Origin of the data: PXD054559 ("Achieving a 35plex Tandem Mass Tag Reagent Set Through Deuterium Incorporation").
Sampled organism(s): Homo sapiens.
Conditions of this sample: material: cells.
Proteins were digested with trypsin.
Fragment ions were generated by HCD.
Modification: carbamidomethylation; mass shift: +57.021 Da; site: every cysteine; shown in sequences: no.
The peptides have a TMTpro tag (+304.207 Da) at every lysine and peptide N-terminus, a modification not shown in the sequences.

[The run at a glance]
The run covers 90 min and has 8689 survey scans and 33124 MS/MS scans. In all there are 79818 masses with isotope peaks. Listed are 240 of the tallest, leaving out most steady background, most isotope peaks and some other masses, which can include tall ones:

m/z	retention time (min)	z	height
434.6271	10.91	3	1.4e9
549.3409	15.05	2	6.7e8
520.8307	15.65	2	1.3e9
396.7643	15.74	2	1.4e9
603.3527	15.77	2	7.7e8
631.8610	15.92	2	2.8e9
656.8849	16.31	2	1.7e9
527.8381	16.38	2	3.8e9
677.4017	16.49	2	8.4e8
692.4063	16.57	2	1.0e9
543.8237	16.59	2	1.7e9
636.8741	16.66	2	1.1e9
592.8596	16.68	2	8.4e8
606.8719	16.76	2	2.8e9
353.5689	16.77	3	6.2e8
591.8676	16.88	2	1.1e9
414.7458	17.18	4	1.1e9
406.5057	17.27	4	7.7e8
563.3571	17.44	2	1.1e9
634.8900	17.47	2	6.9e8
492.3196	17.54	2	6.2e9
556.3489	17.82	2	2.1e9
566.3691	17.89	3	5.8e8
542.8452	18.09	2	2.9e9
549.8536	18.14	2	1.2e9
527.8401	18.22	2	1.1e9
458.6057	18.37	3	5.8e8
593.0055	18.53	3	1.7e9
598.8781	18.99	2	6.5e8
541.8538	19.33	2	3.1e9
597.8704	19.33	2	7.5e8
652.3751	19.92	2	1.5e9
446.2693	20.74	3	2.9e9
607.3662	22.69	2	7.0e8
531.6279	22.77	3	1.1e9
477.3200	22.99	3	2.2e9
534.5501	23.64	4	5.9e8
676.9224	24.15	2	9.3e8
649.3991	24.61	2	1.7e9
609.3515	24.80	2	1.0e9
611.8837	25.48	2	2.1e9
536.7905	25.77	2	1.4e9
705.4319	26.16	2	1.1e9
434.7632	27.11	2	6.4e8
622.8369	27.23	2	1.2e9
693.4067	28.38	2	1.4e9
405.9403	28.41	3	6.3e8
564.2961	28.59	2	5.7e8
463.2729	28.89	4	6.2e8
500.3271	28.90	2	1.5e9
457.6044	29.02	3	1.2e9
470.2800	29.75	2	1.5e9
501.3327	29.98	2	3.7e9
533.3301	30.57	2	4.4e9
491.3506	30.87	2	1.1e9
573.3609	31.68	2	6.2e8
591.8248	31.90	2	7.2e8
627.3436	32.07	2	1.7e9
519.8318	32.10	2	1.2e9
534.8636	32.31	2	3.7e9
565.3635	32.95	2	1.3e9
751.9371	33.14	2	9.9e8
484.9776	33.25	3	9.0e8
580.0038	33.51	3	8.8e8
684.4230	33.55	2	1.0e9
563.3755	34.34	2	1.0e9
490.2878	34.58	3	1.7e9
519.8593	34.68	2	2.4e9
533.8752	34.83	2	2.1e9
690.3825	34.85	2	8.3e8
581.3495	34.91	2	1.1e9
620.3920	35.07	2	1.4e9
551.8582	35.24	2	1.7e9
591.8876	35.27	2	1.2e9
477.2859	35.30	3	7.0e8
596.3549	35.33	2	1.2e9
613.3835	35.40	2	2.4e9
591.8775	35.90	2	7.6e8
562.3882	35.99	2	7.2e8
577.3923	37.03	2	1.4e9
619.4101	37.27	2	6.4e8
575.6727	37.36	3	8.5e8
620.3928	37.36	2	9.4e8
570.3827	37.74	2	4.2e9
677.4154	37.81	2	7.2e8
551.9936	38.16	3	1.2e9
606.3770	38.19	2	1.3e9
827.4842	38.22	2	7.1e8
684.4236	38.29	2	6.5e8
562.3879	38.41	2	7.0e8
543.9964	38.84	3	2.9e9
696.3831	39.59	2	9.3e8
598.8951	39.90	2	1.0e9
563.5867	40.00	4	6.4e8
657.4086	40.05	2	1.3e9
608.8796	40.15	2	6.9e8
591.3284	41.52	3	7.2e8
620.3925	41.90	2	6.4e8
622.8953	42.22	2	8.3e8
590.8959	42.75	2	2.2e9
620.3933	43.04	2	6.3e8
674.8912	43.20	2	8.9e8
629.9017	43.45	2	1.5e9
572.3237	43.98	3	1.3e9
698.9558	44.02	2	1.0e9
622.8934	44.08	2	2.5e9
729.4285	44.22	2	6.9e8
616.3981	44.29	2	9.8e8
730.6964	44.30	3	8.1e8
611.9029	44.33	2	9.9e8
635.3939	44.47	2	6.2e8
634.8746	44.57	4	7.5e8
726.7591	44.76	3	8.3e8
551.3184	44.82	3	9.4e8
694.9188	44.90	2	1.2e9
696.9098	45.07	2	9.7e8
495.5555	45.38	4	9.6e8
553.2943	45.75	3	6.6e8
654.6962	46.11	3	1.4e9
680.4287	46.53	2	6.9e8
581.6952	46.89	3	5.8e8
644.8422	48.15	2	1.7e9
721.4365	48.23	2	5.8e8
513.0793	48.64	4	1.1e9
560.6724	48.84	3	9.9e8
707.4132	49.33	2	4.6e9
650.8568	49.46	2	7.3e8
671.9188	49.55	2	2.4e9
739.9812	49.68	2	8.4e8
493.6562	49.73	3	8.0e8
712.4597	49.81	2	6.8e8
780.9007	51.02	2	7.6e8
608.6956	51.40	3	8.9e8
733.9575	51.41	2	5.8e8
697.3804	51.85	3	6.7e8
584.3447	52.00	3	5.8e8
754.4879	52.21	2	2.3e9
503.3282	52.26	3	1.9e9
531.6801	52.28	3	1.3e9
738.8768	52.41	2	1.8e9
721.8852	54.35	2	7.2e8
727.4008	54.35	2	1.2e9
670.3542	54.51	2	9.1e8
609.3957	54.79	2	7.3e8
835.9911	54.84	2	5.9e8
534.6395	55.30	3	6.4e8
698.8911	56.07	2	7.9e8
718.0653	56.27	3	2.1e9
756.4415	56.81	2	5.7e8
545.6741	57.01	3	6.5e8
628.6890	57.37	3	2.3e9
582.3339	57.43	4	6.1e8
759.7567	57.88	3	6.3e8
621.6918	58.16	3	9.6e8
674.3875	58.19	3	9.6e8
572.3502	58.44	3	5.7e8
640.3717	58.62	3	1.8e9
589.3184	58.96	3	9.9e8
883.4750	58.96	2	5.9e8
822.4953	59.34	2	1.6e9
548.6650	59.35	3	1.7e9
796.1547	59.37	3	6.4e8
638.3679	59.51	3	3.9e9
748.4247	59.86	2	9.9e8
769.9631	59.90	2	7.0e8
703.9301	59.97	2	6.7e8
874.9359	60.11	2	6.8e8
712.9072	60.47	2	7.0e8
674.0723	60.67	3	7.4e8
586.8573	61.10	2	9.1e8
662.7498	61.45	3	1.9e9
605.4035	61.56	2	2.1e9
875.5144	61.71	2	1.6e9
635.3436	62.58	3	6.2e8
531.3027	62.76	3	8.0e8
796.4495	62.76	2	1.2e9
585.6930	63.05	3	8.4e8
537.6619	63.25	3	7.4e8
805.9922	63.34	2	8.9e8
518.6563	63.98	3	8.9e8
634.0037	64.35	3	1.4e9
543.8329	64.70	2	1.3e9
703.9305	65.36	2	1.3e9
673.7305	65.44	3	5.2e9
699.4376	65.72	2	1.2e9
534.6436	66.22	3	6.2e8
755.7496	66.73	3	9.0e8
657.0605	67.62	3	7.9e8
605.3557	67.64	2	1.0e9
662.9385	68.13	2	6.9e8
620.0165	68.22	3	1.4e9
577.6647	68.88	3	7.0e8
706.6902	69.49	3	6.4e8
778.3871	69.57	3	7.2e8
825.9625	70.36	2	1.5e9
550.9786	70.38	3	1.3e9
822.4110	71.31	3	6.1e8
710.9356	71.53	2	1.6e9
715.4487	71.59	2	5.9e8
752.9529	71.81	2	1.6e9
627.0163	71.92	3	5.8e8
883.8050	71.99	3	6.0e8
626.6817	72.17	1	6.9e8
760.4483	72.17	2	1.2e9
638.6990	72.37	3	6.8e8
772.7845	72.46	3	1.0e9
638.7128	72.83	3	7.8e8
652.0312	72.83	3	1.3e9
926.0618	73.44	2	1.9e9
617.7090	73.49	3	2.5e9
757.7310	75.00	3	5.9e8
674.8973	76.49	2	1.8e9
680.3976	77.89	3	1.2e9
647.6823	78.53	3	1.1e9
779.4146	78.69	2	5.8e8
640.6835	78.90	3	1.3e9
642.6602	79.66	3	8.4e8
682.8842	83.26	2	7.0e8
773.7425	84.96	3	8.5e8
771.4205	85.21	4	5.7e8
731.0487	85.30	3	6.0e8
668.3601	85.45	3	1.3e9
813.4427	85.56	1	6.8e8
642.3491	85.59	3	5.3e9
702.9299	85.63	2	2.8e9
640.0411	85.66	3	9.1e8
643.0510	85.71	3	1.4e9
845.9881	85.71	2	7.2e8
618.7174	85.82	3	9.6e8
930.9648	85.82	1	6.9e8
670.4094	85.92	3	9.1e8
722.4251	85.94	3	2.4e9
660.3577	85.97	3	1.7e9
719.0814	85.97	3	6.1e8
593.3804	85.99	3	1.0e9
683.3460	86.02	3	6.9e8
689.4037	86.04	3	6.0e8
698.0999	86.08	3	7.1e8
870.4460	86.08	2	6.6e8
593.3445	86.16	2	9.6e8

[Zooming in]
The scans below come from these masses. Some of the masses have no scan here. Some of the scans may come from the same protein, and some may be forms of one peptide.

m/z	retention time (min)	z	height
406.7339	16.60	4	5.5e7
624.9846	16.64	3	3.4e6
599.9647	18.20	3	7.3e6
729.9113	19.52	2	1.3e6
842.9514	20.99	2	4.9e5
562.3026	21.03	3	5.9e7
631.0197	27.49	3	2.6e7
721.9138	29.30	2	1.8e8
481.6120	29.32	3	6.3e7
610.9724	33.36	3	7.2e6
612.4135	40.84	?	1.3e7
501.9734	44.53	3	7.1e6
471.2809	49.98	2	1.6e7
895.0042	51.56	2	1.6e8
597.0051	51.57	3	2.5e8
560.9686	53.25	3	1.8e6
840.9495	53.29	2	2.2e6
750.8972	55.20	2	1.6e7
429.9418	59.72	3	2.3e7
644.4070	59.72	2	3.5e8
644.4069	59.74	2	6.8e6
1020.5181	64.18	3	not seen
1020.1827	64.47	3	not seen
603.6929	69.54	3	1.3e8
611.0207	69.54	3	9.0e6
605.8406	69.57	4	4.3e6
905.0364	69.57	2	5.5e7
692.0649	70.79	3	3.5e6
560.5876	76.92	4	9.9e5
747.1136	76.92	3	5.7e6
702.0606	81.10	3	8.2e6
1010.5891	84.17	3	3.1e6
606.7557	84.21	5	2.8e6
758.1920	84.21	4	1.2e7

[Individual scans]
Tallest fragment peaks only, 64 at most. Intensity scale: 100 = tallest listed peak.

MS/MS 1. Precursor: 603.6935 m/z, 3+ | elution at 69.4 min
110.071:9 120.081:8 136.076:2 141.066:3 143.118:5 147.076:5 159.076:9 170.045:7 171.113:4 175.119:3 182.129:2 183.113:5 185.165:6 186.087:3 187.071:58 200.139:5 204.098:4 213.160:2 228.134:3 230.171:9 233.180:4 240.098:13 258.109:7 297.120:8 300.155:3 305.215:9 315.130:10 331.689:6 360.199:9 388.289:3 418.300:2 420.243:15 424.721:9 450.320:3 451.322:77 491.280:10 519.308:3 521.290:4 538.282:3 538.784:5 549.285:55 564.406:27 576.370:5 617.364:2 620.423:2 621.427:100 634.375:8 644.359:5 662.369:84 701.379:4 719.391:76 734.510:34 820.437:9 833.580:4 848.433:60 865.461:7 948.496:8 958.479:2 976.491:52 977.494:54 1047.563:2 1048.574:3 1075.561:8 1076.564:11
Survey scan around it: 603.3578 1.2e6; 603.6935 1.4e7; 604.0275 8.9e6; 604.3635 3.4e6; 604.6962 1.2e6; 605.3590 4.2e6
Call: DELGEQVLGLK (0.99)
Protein: E3 ubiquitin-protein ligase BRE1B (RNF40, O75150)
Ions assigned: y1 +K = 451.322, y2 +L = 564.406, y3 +G = 621.427, y4 +L = 734.510, y5 +V = 833.580, b1 +D = 420.243, b2 +E = 549.285, b3 +L = 662.369, b4 +G = 719.391, b5 +E = 848.433, b6 +Q = 976.491, b7 +V = 1075.561, b3-H2O = 644.359, b4-H2O = 701.379, b6-H2O = 958.479, a2 = 521.290, a3 = 634.375, a5 = 820.437, a6 = 948.496, a7 = 1047.563, int. LG-CO = 143.118, int. GE-CO = 159.076, int. LG = 171.113, int. VL-CO = 185.165, int. GE = 187.071, int. QV-CO = 200.139, int. VL = 213.160, int. QV = 228.134, int. EQ-H2O = 240.098, int. EQ = 258.109, int. GEQ-H2O = 297.120, int. ELG = 300.155, int. GEQ = 315.130, tag ion = 305.215, b6 M+1 = 977.494, a7 M+1 = 1048.574

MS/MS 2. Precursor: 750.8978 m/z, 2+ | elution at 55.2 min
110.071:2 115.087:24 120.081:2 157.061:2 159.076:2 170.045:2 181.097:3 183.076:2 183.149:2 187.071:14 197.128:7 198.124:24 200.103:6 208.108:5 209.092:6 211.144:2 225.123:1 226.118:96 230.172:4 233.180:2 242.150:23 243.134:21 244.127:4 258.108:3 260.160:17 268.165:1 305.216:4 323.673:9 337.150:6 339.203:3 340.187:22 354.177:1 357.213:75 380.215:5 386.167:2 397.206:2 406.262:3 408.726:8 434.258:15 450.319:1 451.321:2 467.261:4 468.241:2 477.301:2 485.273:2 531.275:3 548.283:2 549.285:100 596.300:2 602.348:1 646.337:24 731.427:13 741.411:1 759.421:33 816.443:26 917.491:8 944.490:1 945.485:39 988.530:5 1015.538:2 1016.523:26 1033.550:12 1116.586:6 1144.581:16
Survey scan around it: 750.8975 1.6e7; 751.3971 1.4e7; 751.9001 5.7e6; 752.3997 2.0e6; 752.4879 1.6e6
Call: EDPLGEAQPQI (0.99)
Protein: Inositol polyphosphate 5-phosphatase K (INPP5K, Q9BT40)
Ions assigned: y2 +QI = 260.160, y3 +P = 357.213, y4 +Q = 485.273, b1 +E = 434.258, b2 +D = 549.285, b3 +P = 646.337, b4 +L = 759.421, b5 +G = 816.443, b6 +E = 945.485, b7 +A = 1016.523, b8 +Q = 1144.581, y2-H2O = 242.150, y2-NH3 = 243.134, y3-H2O = 339.203, y3-NH3 = 340.187, y4-H2O = 467.261, y4-NH3 = 468.241, b2-H2O = 531.275, b4-H2O = 741.411, a1 = 406.262, a4 = 731.427, a6 = 917.491, a7 = 988.530, a8 = 1116.586, int. GE-CO = 159.076, int. PL-CO = 183.149, int. GE = 187.071, int. QP-CO = 198.124, int. AQ = 200.103, int. PL = 211.144, int. QP = 226.118, int. GEA = 258.108, int. PLG = 268.165, int. QPQ = 354.177, int. GEAQ = 386.167, int. PLGE = 397.206, int. PLGEAQ = 596.300, tag ion = 305.216

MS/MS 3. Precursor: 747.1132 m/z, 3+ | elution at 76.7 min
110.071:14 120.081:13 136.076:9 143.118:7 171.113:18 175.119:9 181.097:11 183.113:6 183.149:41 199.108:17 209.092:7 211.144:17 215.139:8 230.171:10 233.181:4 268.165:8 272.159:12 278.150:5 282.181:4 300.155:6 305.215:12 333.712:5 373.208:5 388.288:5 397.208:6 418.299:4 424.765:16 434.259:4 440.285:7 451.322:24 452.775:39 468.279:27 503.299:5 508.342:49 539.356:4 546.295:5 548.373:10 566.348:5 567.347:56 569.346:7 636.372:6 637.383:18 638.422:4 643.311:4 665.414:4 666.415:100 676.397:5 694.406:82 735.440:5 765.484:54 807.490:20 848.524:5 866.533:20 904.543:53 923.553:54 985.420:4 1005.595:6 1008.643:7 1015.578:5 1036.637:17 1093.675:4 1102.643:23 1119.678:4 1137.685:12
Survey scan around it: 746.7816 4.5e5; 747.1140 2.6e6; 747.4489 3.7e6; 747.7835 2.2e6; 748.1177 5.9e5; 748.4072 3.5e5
Call: YVVVTGITPTPLGEGK (0.99)
Protein: C-1-tetrahydrofolate synthase, cytoplasmic (MTHFD1, P11586)
Ions assigned: y1 +K = 451.322, y2 +G = 508.342, y3 +E = 637.383, y4 +G = 694.406, y5 +L = 807.490, y6 +P = 904.543, y6 2+ = 452.775, y7 +T = 1005.595, y7 2+ = 503.299, y8 +P = 1102.643, b1 +Y = 468.279, b2 +V = 567.347, b3 +V = 666.415, b4 +V = 765.484, b5 +T = 866.533, b6 +G = 923.553, b7 +I = 1036.637, b8 +T = 1137.685, y4-H2O = 676.397, b5-H2O = 848.524, b8-H2O = 1119.678, a1 = 440.285, a2 = 539.356, a3 = 638.422, a7 = 1008.643, int. GI-CO = 143.118, int. GI = 171.113, int. TP-H2O = 181.097, int. PL-CO = 183.149, int. TP = 199.108, int. PL = 211.144, int. IT = 215.139, int. PLG = 268.165, int. TGI = 272.159, int. TPT = 300.155, int. TGIT = 373.208, int. TPTP = 397.208, imm. Y = 136.076, tag ion = 305.215

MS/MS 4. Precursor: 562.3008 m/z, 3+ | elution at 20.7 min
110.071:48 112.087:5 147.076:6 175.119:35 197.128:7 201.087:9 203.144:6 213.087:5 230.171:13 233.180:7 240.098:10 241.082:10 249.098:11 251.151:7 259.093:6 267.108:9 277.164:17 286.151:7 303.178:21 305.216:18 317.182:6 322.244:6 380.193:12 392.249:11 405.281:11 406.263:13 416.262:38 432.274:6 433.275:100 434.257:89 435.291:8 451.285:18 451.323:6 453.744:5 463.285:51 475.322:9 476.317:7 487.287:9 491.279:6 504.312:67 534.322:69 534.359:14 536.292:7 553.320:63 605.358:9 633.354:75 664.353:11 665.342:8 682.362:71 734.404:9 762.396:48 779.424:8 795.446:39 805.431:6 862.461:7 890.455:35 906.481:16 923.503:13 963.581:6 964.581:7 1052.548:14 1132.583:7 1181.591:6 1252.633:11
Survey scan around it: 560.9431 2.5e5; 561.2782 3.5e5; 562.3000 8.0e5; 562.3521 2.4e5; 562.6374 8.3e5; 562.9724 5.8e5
Call: QAEEQIEHLQR (0.90)
Protein: E3 ubiquitin-protein ligase BRE1B (RNF40, O75150)
Ions assigned: y1 +R = 175.119, y2 +Q = 303.178, y3 +L = 416.262, y4 +H = 553.320, y4 2+ = 277.164, y5 +E = 682.362, y6 +I = 795.446, y7 +Q = 923.503, y8 +E = 1052.548, y9 +E = 1181.591, y10 +A = 1252.633, b1 +Q = 433.275, b2 +A = 504.312, b3 +E = 633.354, b4 +E = 762.396, b5 +Q = 890.455, b7 +IE = 1132.583, y2-NH3 = 286.151, y4-NH3 = 536.292, y5-H2O = 664.353, y5-NH3 = 665.342, y7-NH3 = 906.481, y7-NH3 2+ = 453.744, b2-NH3 = 487.287, a1 = 405.281, a2 = 476.317, a3 = 605.358, a4 = 734.404, a5 = 862.461, int. AE = 201.087, int. EE-H2O = 241.082, int. EH-H2O = 249.098, int. HL = 251.151, int. EE = 259.093, int. EH = 267.108, int. IEH = 380.193, imm. H = 110.071, imm. R-NH3 = 112.087, tag ion = 305.216

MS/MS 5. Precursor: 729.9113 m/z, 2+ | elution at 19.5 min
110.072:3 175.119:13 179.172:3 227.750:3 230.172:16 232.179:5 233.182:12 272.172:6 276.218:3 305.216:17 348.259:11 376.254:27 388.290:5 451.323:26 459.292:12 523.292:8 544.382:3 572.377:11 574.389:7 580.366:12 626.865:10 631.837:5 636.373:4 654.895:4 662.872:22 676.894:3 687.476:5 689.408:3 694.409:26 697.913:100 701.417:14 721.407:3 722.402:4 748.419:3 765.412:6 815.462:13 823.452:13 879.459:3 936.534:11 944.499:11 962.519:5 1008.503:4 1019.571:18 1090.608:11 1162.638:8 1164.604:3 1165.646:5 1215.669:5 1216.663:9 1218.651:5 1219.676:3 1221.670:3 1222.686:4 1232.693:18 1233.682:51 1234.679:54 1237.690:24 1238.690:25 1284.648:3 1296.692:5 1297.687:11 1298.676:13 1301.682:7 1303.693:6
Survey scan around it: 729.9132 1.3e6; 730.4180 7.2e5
Call: AM(+15.99)LENEK (0.99)
Protein: Moesin (MSN, P26038)
Ions assigned: y1 +K = 451.323, y2 +E = 580.366, y3 +N = 694.409, y4 +E = 823.452, y5 +L = 936.534, b1 +A = 376.254, b2 +M(+15.99) = 523.292, b3 +L = 636.373, b4 +E = 765.412, b5 +N = 879.459, b6 +E = 1008.503, y6-CH4SO = 1019.571, b2-CH4SO = 459.292, b3-CH4SO = 572.377, b4-CH4SO = 701.417, b5-CH4SO = 815.462, b6-CH4SO = 944.499, a1 = 348.259, prec-CH4SO 2+ = 697.913, prec-NH3 2+ = 721.407, tag ion = 305.216

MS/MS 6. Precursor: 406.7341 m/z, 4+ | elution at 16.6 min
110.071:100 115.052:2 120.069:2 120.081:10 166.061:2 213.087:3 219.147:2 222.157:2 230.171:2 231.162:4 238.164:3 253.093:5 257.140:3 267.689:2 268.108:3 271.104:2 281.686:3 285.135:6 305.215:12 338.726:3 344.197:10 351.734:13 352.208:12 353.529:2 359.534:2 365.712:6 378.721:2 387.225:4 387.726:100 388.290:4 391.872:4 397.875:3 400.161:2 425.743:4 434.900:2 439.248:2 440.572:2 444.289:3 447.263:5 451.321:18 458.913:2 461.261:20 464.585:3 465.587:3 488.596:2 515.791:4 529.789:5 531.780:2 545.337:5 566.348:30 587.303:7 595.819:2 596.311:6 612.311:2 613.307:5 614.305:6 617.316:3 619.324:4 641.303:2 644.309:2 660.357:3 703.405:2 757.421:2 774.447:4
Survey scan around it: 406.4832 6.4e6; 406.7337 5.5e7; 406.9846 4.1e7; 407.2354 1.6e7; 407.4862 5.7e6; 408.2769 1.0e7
Call: RTPDFHDK (0.99)
Protein: Cytochrome c oxidase subunit 7B, mitochondrial (COX7B, P24311)
Ions assigned: y1 +K = 451.321, y2 +D = 566.348, y3 +H = 703.405, y3 2+ = 352.208, y4 2+ +F = 425.743, y6 2+ +PD = 531.780, b1 2+ +R = 231.162, b2 2+ +T = 281.686, b4 +PD = 774.447, b4 2+ = 387.726, b5 2+ +F = 461.261, b6 2+ +H = 529.789, b6 3+ = 353.529, b7 2+ +D = 587.303, b7 3+ = 391.872, b2-NH3 = 545.337, b4-NH3 = 757.421, b4-H2O 2+ = 378.721, int. PD = 213.087, int. HD = 253.093, int. FH-CO = 257.140, int. FH = 285.135, int. DFH = 400.161, imm. H = 110.071, imm. F = 120.081, tag ion = 305.215

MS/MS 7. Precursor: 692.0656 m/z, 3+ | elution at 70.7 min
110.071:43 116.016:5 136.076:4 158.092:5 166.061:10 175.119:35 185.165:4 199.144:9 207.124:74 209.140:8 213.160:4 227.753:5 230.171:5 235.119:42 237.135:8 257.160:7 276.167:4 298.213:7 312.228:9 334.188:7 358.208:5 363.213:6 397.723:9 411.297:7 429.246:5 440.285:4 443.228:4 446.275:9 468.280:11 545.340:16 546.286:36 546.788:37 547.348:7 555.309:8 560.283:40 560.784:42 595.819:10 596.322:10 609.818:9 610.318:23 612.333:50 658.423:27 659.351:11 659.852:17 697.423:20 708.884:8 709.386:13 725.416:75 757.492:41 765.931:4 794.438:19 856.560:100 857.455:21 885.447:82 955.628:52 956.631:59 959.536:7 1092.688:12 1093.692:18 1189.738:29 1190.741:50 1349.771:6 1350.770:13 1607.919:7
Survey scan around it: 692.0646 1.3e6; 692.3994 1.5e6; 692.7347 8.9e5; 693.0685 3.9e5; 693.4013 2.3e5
Call: YSGLCPHVVVLVATVR (0.99)
Protein: C-1-tetrahydrofolate synthase, cytoplasmic (MTHFD1, P11586)
Ions assigned: y1 +R = 175.119, y4 +ATV = 446.275, y5 +V = 545.340, y6 +L = 658.423, y7 +V = 757.492, y8 +V = 856.560, y9 +V = 955.628, y10 +H = 1092.688, y11 +P = 1189.738, y12 +C = 1349.771, b1 +Y = 468.280, b2 +S = 555.309, b3 +G = 612.333, b4 +L = 725.416, b5 +C = 885.447, b7 2+ +PH = 560.283, b8 2+ +V = 609.818, b9 2+ +V = 659.351, b10 2+ +V = 708.884, y1-NH3 = 158.092, y2-NH3 = 257.160, y3-NH3 = 358.208, y4-NH3 = 429.246, a1 = 440.285, a4 = 697.423, a5 = 857.455, int. VL-CO = 185.165, int. VV = 199.144, int. PH-CO = 207.124, int. HV-CO = 209.140, int. VL = 213.160, int. PH = 235.119, int. HV = 237.135, int. VVV = 298.213, int. VVL = 312.228, int. PHV = 334.188, int. VVVL = 411.297, imm. H = 110.071, imm. Y = 136.076, b7 2+ M+1 = 560.784, b9 2+ M+1 = 659.852, b10 2+ M+1 = 709.386, y9 M+1 = 956.631

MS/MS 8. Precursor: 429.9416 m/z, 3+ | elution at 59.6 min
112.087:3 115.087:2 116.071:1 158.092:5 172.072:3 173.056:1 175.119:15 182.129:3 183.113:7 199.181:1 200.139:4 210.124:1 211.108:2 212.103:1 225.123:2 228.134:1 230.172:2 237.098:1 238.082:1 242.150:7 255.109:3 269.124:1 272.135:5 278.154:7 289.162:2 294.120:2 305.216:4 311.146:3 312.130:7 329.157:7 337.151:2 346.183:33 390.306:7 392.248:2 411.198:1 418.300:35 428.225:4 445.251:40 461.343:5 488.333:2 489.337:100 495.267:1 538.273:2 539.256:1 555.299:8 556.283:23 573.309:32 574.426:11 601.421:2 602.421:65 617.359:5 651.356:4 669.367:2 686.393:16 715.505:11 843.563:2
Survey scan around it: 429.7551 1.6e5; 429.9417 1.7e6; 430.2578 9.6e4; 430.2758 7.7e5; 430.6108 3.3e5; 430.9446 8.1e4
Call: LAILQVGNR (0.99)
Protein: C-1-tetrahydrofolate synthase, cytoplasmic (MTHFD1, P11586)
Ions assigned: y1 +R = 175.119, y2 +N = 289.162, y3 +G = 346.183, y4 +V = 445.251, y5 +Q = 573.309, y6 +L = 686.393, b1 +L = 418.300, b2 +A = 489.337, b3 +I = 602.421, b4 +L = 715.505, b5 +Q = 843.563, y1-NH3 = 158.092, y2-NH3 = 272.135, y3-NH3 = 329.157, y4-NH3 = 428.225, y5-NH3 = 556.283, y6-NH3 = 669.367, a1 = 390.306, a2 = 461.343, a3 = 574.426, int. GN = 172.072, int. QV-CO = 200.139, int. QV = 228.134, int. LQ = 242.150, imm. R-NH3 = 112.087, tag ion = 305.216

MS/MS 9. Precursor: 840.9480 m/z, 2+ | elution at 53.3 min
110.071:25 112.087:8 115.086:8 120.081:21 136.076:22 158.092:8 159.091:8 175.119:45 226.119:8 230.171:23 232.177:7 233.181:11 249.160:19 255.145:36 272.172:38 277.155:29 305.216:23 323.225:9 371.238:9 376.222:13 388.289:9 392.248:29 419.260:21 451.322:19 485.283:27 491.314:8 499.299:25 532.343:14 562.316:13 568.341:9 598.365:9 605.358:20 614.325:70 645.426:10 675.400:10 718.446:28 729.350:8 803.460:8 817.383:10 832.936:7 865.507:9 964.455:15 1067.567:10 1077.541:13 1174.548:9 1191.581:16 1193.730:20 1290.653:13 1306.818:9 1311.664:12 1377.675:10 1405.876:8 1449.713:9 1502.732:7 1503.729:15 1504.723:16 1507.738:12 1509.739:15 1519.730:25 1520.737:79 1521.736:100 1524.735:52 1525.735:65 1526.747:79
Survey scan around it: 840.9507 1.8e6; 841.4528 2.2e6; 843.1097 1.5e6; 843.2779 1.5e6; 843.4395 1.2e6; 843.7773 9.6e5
Call: SVNLFSDENVPR (0.99)
Protein: Myb-binding protein 1A (MYBBP1A, Q9BQG0)
Ions assigned: y1 +R = 175.119, y2 +P = 272.172, y3 +V = 371.238, y4 +N = 485.283, y5 +E = 614.325, y6 +D = 729.350, b1 +S = 392.248, b2 +V = 491.314, b3 +N = 605.358, b4 +L = 718.446, b5 +F = 865.507, b7 +SD = 1067.567, y1-NH3 = 158.092, y2-NH3 = 255.145, imm. R-NH3 = 112.087, imm. F = 120.081, tag ion = 305.216

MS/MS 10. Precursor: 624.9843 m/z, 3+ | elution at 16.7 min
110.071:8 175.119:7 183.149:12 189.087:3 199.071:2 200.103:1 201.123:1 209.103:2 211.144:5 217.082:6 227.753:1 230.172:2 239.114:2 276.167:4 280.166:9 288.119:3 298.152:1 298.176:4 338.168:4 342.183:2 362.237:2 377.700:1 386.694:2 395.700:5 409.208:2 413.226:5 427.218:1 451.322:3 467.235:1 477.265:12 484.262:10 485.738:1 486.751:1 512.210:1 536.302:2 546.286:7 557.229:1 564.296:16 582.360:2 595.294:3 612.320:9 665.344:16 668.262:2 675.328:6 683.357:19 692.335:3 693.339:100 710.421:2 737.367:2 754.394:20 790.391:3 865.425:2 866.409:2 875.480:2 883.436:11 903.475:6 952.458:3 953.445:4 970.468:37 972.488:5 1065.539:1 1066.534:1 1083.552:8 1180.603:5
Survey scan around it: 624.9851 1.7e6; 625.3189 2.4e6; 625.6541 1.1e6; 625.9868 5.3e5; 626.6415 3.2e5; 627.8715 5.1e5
Call: GDSEPLSEAAQAHTR (0.99)
Protein: E3 ubiquitin-protein ligase BRE1B (RNF40, O75150)
Ions assigned: y1 +R = 175.119, y2 +T = 276.167, y3 +H = 413.226, y4 +A = 484.262, y5 +Q = 612.320, y6 +A = 683.357, y6 2+ = 342.183, y7 +A = 754.394, y7 2+ = 377.700, y8 +E = 883.436, y9 +S = 970.468, y9 2+ = 485.738, y10 +L = 1083.552, y11 +P = 1180.603, b1 +G = 362.237, b2 +D = 477.265, b3 +S = 564.296, b4 +E = 693.339, b5 +P = 790.391, b6 +L = 903.475, y4-NH3 = 467.235, y5-NH3 = 595.294, y5-NH3 2+ = 298.152, y6-H2O = 665.344, y7-NH3 = 737.367, y8-H2O = 865.425, y8-NH3 = 866.409, y9-H2O = 952.458, y9-NH3 = 953.445, y10-H2O = 1065.539, y10-NH3 = 1066.534, b3-H2O = 546.286, b4-H2O = 675.328, b7-H2O = 972.488, a3 = 536.302, a6 = 875.480, int. PL-CO = 183.149, int. SE-CO = 189.087, int. SE-H2O = 199.071, int. AQ = 200.103, int. LS = 201.123, int. AH = 209.103, int. PL = 211.144, int. SE = 217.082, int. HT = 239.114, int. PLS-H2O = 280.166, int. SEA = 288.119, int. PLS = 298.176, int. SEPL = 427.218, imm. H = 110.071

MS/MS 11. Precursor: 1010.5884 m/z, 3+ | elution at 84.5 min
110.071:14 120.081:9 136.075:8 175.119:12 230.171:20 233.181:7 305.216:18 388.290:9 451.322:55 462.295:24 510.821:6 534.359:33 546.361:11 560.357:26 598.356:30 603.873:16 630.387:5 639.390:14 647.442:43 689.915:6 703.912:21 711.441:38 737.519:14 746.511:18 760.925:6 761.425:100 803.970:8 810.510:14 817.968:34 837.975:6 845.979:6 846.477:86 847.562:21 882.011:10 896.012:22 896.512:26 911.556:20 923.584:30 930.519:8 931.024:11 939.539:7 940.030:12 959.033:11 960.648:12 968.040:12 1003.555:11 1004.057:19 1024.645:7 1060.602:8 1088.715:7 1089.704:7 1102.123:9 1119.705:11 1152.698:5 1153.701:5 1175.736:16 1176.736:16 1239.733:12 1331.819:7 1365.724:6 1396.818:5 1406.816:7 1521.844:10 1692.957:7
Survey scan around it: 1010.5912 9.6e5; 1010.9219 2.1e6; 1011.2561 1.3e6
Call: KGEPVSAEDLGVSGALTVLM(+15.99)K (0.99)
Protein: C-1-tetrahydrofolate synthase, cytoplasmic (MTHFD1, P11586)
Ions assigned: y1 +K = 451.322, y2 +M(+15.99) = 598.356, y3 +L = 711.441, y4 +V = 810.510, y5 +T = 911.556, y6 +L = 1024.645, y8 +GA = 1152.698, y9 +S = 1239.733, b1 +K = 737.519, b3 +GE = 923.584, b3 2+ = 462.295, b4 2+ +P = 510.821, b5 +V = 1119.705, b5 2+ = 560.357, b6 2+ +S = 603.873, b7 2+ +A = 639.390, b8 +E = 1406.816, b8 2+ = 703.912, b9 +D = 1521.844, b9 2+ = 761.425, b10 2+ +L = 817.968, b11 2+ +G = 846.477, b12 2+ +V = 896.012, b14 2+ +SG = 968.040, b15 2+ +A = 1003.555, y2-CH4SO = 534.359, y3-CH4SO = 647.442, y4-CH4SO = 746.511, y5-CH4SO = 847.562, y6-CH4SO = 960.648, y9-CH4SO = 1175.736, y11-CH4SO = 1331.819, b7-H2O 2+ = 630.387, b13-H2O 2+ = 930.519, b13-NH3 2+ = 931.024, b14-H2O 2+ = 959.033, tag ion = 305.216, b12 2+ M+1 = 896.512, b15 2+ M+1 = 1004.057, y8 M+1 = 1153.701, y9-CH4SO M+1 = 1176.736

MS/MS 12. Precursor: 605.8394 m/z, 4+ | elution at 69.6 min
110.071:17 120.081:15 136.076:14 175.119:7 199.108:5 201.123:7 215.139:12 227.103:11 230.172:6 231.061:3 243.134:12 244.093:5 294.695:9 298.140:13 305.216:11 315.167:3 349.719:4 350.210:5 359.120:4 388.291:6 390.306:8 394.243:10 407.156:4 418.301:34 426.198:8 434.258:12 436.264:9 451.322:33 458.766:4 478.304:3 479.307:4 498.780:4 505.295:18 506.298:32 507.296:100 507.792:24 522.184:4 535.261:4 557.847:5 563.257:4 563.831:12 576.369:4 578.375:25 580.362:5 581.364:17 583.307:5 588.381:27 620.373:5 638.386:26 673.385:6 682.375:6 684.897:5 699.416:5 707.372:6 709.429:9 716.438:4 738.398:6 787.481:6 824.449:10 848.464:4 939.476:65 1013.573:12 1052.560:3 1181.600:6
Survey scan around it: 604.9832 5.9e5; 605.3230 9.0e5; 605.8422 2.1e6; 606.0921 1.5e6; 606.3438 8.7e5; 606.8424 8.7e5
Call: IYGADDIELLPEAQHK (0.99)
Protein: C-1-tetrahydrofolate synthase, cytoplasmic (MTHFD1, P11586)
Ions assigned: y1 +K = 451.322, y2 +H = 588.381, y2 2+ = 294.695, y3 +Q = 716.438, y4 +A = 787.481, y4 2+ = 394.243, y5 2+ +E = 458.766, y6 +P = 1013.573, y6 2+ = 507.296, y7 2+ +L = 563.831, y8 2+ +L = 620.373, y9 2+ +E = 684.897, b1 +I = 418.301, b2 +Y = 581.364, b3 +G = 638.386, b4 +A = 709.429, b5 +D = 824.449, b6 +D = 939.476, b7 +I = 1052.560, b8 +E = 1181.600, y3-NH3 = 699.416, y3-NH3 2+ = 350.210, y6-NH3 2+ = 498.780, a1 = 390.306, int. PE-CO = 199.108, int. IE-CO = 215.139, int. PE = 227.103, int. DD = 231.061, int. IE = 243.134, int. GAD = 244.093, int. PEA = 298.140, int. GADD = 359.120, int. YGAD = 407.156, int. PEAQ = 426.198, int. PEAQH = 563.257, imm. H = 110.071, imm. Y = 136.076, tag ion = 305.216

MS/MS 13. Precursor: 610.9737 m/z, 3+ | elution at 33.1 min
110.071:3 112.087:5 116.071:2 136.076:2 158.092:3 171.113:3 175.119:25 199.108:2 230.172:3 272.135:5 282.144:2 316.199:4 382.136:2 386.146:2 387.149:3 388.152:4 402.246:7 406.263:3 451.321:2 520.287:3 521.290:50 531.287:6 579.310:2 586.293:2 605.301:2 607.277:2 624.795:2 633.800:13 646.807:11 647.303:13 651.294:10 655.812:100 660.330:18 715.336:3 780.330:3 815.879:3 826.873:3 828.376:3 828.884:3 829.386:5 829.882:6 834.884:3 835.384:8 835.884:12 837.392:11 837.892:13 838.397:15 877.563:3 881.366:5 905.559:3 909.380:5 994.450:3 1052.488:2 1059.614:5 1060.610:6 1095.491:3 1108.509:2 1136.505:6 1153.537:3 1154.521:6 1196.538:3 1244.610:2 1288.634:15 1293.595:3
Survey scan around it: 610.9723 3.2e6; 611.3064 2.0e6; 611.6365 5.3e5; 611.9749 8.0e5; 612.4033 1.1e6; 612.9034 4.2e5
Call: TDPTTLTDEEINR with a sodium ion in place of a proton (+21.982 Da); the site is not settled (0.90)
Protein: C-1-tetrahydrofolate synthase, cytoplasmic (MTHFD1, P11586)
Ions assigned: y1 +R = 175.119, y3 +IN = 402.246, y4 +E = 531.287, y5 +E = 660.330, y11 2+ = 655.812, b1 +T = 406.263, b2 +D = 521.290, y1-NH3 = 158.092, y2-NH3 = 272.135, y7-NH3 = 881.366, y8-NH3 = 994.450, y9-NH3 = 1095.491, y10-NH3 = 1196.538, y11-NH3 = 1293.595, y11-H2O 2+ = 646.807, y11-NH3 2+ = 647.303, prec-NH3 3+ = 605.301, int. PT-CO = 171.113, int. PT = 199.108, int. PTTLTD(+21.98) = 651.294, imm. R-NH3 = 112.087

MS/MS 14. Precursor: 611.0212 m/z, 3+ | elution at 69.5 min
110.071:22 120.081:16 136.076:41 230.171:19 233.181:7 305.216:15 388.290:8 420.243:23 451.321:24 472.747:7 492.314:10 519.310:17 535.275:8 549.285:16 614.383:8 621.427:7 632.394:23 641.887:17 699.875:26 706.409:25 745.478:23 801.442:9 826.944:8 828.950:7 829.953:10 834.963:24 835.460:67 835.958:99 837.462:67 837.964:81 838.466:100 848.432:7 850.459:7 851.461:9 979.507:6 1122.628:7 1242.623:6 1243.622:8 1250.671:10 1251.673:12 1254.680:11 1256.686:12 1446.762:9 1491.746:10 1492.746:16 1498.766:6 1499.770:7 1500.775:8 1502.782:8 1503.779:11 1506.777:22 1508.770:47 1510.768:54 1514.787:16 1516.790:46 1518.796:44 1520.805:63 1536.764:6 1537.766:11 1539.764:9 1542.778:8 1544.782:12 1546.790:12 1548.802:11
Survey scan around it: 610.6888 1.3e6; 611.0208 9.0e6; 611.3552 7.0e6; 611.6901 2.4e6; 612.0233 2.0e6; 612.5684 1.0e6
Call: no peptide assigned

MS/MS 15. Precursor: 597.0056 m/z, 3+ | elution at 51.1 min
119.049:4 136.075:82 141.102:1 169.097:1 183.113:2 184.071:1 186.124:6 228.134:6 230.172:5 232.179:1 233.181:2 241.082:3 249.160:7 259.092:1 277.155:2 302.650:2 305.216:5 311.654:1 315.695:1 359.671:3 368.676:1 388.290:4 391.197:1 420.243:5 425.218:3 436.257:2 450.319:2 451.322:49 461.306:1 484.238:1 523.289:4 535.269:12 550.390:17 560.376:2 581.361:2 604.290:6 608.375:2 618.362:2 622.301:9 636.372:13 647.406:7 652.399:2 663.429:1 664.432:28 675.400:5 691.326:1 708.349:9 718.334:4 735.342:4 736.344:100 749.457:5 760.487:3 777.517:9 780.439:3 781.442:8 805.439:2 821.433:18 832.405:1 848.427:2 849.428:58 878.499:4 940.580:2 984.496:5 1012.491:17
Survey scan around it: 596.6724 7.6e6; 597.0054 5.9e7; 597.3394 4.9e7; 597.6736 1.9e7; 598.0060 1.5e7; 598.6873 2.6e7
Call: DDSNLYINVK (0.99)
Protein: C-1-tetrahydrofolate synthase, cytoplasmic (MTHFD1, P11586)
Ions assigned: y1 +K = 451.322, y2 +V = 550.390, y3 +N = 664.432, y4 +I = 777.517, y5 +Y = 940.580, b1 +D = 420.243, b2 +D = 535.269, b3 +S = 622.301, b4 +N = 736.344, b5 +L = 849.428, b6 +Y = 1012.491, y3-NH3 = 647.406, y4-NH3 = 760.487, b3-H2O = 604.290, b4-H2O = 718.334, b5-NH3 = 832.405, a4 = 708.349, a5 = 821.433, a6 = 984.496, int. NL = 228.134, int. LY-CO = 249.160, int. LY = 277.155, int. NLY = 391.197, imm. Y = 136.075, tag ion = 305.216

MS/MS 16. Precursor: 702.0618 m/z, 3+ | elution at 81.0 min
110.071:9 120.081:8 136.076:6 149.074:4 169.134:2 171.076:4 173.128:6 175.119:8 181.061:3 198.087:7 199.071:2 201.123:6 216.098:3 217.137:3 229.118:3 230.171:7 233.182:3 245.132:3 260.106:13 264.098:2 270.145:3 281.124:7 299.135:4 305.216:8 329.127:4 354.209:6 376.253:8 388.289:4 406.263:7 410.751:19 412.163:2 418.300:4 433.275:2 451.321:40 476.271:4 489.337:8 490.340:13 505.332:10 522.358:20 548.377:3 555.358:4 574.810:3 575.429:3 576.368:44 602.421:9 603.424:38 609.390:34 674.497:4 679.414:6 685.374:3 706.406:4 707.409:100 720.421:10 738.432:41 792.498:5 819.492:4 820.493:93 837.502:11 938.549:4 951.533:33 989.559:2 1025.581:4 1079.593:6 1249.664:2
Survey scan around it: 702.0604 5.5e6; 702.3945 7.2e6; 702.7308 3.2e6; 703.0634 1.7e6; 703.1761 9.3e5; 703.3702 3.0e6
Call: TVAMLMQSTVESAK (0.99)
Protein: C-1-tetrahydrofolate synthase, cytoplasmic (MTHFD1, P11586)
Ions assigned: y1 +K = 451.321, y2 +A = 522.358, y3 +S = 609.390, y4 +E = 738.432, y5 +V = 837.502, y6 +T = 938.549, y7 +S = 1025.581, b1 +T = 406.263, b2 +V = 505.332, b3 +A = 576.368, b4 +M = 707.409, b5 +L = 820.493, b6 +M = 951.533, b7 +Q = 1079.593, y4-H2O = 720.421, y5-H2O = 819.492, b9-H2O = 1249.664, a3 = 548.377, a4 = 679.414, a5 = 792.498, int. TV-CO = 173.128, int. QS-H2O = 198.087, int. TV = 201.123, int. QS = 216.098, int. ML-CO = 217.137, int. VE = 229.118, int. ML = 245.132, int. MQ = 260.106, tag ion = 305.216

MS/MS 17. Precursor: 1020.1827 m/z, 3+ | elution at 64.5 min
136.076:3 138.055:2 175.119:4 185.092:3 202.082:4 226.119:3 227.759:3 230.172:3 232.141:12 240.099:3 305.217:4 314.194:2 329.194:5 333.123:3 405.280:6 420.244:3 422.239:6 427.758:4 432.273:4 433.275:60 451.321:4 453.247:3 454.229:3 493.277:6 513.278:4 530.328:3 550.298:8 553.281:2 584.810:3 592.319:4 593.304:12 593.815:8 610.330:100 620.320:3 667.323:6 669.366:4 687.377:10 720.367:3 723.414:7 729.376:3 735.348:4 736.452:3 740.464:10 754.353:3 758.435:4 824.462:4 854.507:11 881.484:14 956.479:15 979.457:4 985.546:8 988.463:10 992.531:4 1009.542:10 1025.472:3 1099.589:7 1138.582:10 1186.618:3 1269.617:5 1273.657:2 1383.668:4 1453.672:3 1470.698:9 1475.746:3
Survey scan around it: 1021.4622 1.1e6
Call: QPPLNMNSSTTLSNMEQGTLPPSGPR (0.99)
Protein: B-cell CLL/lymphoma 9-like protein (BCL9L, Q86UU0)
Ions assigned: y1 +R = 175.119, y3 +GP = 329.194, y5 +PS = 513.278, y6 +P = 610.330, y7 +L = 723.414, y8 +T = 824.462, y9 +G = 881.484, y10 +Q = 1009.542, y11 +E = 1138.582, y12 +M = 1269.617, y13 +N = 1383.668, y14 +S = 1470.698, b1 +Q = 433.275, b2 +P = 530.328, b4 +PL = 740.464, b5 +N = 854.507, b6 +M = 985.546, b7 +N = 1099.589, b8 +S = 1186.618, b9 +S = 1273.657, b11 +TT = 1475.746, y6-H2O = 592.319, y6-NH3 = 593.304, y14-NH3 = 1453.672, a1 = 405.280, int. PS = 185.092, int. NS = 202.082, int. MNS = 333.123, int. PPLN = 422.239, int. PPLNM = 553.281, int. PPLNMN = 667.323, tag ion = 305.217

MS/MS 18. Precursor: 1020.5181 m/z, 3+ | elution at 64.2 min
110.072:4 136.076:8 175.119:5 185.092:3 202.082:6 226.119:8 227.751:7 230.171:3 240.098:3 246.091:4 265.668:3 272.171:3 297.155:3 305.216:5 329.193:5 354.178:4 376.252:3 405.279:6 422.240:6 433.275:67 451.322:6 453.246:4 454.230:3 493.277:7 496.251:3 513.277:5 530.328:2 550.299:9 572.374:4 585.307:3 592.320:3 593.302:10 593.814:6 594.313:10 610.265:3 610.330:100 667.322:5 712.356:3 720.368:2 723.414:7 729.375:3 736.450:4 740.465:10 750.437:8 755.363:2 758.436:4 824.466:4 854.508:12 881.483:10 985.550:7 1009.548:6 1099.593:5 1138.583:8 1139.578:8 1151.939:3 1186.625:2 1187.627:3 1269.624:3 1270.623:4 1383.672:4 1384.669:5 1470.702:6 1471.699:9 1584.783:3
Call: QPPLNMNSSTTLSNMEQGTLPPSGPR via the M+1 peak (0.98)
Protein: B-cell CLL/lymphoma 9-like protein (BCL9L, Q86UU0)
Ions assigned: y1 +R = 175.119, y2 +P = 272.171, y3 +G = 329.193, y5 +PS = 513.277, y6 +P = 610.330, y7 +L = 723.414, y8 +T = 824.466, y9 +G = 881.483, y10 +Q = 1009.548, y11 +E = 1138.583, y12 +M = 1269.624, y13 +N = 1383.672, y14 +S = 1470.702, b1 +Q = 433.275, b2 +P = 530.328, b4 +PL = 740.465, b5 +N = 854.508, b6 +M = 985.550, b7 +N = 1099.593, b8 +S = 1186.625, y5-NH3 = 496.251, y6-H2O = 592.320, y6-NH3 = 593.302, y6-NH3 2+ = 297.155, a1 = 405.279, int. PS = 185.092, int. NS = 202.082, int. NM = 246.091, int. PPLN = 422.240, int. PPLNMN = 667.322, tag ion = 305.216, y11 M+1 = 1139.578, b8 M+1 = 1187.627, y12 M+1 = 1270.623, y13 M+1 = 1384.669, y14 M+1 = 1471.699

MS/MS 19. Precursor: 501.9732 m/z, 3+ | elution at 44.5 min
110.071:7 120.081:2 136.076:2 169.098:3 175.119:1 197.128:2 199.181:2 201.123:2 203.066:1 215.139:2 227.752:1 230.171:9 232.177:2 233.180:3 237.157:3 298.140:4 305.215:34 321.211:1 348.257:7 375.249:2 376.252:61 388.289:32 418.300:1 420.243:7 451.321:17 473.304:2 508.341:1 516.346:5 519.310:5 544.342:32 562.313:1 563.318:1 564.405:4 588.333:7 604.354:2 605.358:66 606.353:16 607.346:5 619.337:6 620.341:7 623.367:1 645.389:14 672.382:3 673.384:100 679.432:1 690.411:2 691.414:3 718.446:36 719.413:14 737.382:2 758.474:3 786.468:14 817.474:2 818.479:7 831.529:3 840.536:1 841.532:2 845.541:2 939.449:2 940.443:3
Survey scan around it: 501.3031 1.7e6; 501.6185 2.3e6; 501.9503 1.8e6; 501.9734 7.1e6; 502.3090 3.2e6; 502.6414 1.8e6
Call: APAEILN(-17.03)GK (0.75)
Protein: C-1-tetrahydrofolate synthase, cytoplasmic (MTHFD1, P11586), if the peptide is right
Ions assigned: y1 +K = 451.321, y2 +G = 508.341, y3 +N(-17.03) = 605.358, y4 +L = 718.446, y5 +I = 831.529, b1 +A = 376.252, b2 +P = 473.304, b3 +A = 544.342, b4 +E = 673.384, b5 +I = 786.468, y3-NH3 = 588.333, a1 = 348.257, a3 = 516.346, a4 = 645.389, a5 = 758.474, int. PA = 169.098, int. PAE = 298.140, tag ion = 305.215

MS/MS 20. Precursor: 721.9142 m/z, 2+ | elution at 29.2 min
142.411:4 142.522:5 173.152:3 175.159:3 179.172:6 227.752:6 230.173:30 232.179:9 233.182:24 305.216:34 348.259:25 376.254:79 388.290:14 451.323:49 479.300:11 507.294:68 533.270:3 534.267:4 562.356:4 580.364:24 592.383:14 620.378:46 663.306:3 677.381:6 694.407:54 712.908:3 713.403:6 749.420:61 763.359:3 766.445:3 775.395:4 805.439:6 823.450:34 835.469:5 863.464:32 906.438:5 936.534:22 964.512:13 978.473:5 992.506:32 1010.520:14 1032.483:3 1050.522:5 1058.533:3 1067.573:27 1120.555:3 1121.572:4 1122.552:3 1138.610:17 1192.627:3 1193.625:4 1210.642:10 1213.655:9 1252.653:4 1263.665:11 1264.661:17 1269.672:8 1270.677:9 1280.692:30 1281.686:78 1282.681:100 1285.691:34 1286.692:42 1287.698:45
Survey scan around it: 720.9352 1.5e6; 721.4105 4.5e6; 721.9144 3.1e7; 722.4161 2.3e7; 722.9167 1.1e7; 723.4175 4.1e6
Against scan 5, the neutral mass is about 15.99 Da lighter. The peaks in common include scan 5's b1, y1, y2, y3, y4 and y5. Moved by the same mass: that scan's b2 to 507.294, b3 to 620.378, b4 to 749.420, b5 to 863.464, b6 to 992.506.
Call: AMLENEK (0.99)
Protein: Moesin (MSN, P26038)
Ions assigned: y1 +K = 451.323, y2 +E = 580.364, y3 +N = 694.407, y4 +E = 823.450, y5 +L = 936.534, y6 +M = 1067.573, b1 +A = 376.254, b2 +M = 507.294, b3 +L = 620.378, b4 +E = 749.420, b5 +N = 863.464, b6 +E = 992.506, y2-H2O = 562.356, y3-NH3 = 677.381, y4-H2O = 805.439, a1 = 348.259, a2 = 479.300, a3 = 592.383, a5 = 835.469, a6 = 964.512, prec-H2O 2+ = 712.908, prec-NH3 2+ = 713.403, tag ion = 305.216

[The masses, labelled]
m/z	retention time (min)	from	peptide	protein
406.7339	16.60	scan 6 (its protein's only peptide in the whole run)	RTPDFHDK	COX7B (rests on one peptide)
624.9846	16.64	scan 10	GDSEPLSEAAQAHTR	RNF40
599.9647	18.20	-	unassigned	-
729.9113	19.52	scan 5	AM(+15.99)LENEK	MSN
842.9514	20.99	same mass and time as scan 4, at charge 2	QAEEQIEHLQR	RNF40
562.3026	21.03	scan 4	QAEEQIEHLQR	RNF40
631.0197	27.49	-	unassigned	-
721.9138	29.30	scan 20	AMLENEK	MSN
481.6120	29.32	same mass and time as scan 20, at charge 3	AMLENEK	MSN
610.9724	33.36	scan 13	TDPTTLTDEEINR plus a sodium ion in place of a proton (+21.982 Da), site not determined	MTHFD1
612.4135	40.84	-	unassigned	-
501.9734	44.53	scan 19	APAEILN(-17.03)GK (uncertain)	MTHFD1, if the peptide is right
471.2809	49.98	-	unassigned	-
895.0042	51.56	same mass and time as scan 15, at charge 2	DDSNLYINVK	MTHFD1
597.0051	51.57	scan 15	DDSNLYINVK	MTHFD1
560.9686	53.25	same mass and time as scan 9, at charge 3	SVNLFSDENVPR	MYBBP1A
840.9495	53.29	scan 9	SVNLFSDENVPR	MYBBP1A
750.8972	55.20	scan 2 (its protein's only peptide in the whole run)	EDPLGEAQPQI	INPP5K (rests on one peptide)
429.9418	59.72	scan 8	LAILQVGNR	MTHFD1
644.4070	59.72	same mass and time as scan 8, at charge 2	LAILQVGNR	MTHFD1
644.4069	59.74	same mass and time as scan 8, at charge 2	LAILQVGNR	MTHFD1
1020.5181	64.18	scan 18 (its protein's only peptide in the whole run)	QPPLNMNSSTTLSNMEQGTLPPSGPR via the M+1 peak	BCL9L (rests on one peptide)
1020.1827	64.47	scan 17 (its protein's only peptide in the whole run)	QPPLNMNSSTTLSNMEQGTLPPSGPR	BCL9L (rests on one peptide)
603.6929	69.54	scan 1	DELGEQVLGLK	RNF40
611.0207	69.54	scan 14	unassigned	-
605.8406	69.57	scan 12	IYGADDIELLPEAQHK	MTHFD1
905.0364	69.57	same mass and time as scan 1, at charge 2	DELGEQVLGLK	RNF40
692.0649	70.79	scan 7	YSGLCPHVVVLVATVR	MTHFD1
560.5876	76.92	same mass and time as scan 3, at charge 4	YVVVTGITPTPLGEGK	MTHFD1
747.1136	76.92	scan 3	YVVVTGITPTPLGEGK	MTHFD1
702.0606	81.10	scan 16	TVAMLMQSTVESAK	MTHFD1
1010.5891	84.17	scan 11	KGEPVSAEDLGVSGALTVLM(+15.99)K	MTHFD1
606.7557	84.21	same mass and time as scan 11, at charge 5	KGEPVSAEDLGVSGALTVLM(+15.99)K	MTHFD1
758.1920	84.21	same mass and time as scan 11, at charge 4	KGEPVSAEDLGVSGALTVLM(+15.99)K	MTHFD1

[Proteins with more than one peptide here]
- Scans 1, 4 and 10: 3 peptides of E3 ubiquitin-protein ligase BRE1B (RNF40, O75150). These scans cover residues 217-231, 732-742 and 808-818 of its 1001 residues.
- Scans 3, 7, 8, 11, 12, 13, 15 and 16: 8 peptides of C-1-tetrahydrofolate synthase, cytoplasmic (MTHFD1, P11586). These scans cover residues 38-56, 279-292, 371-386, 505-517, 596-616, 687-702 and 833-848 of its 935 residues. Scan 19 may belong here too.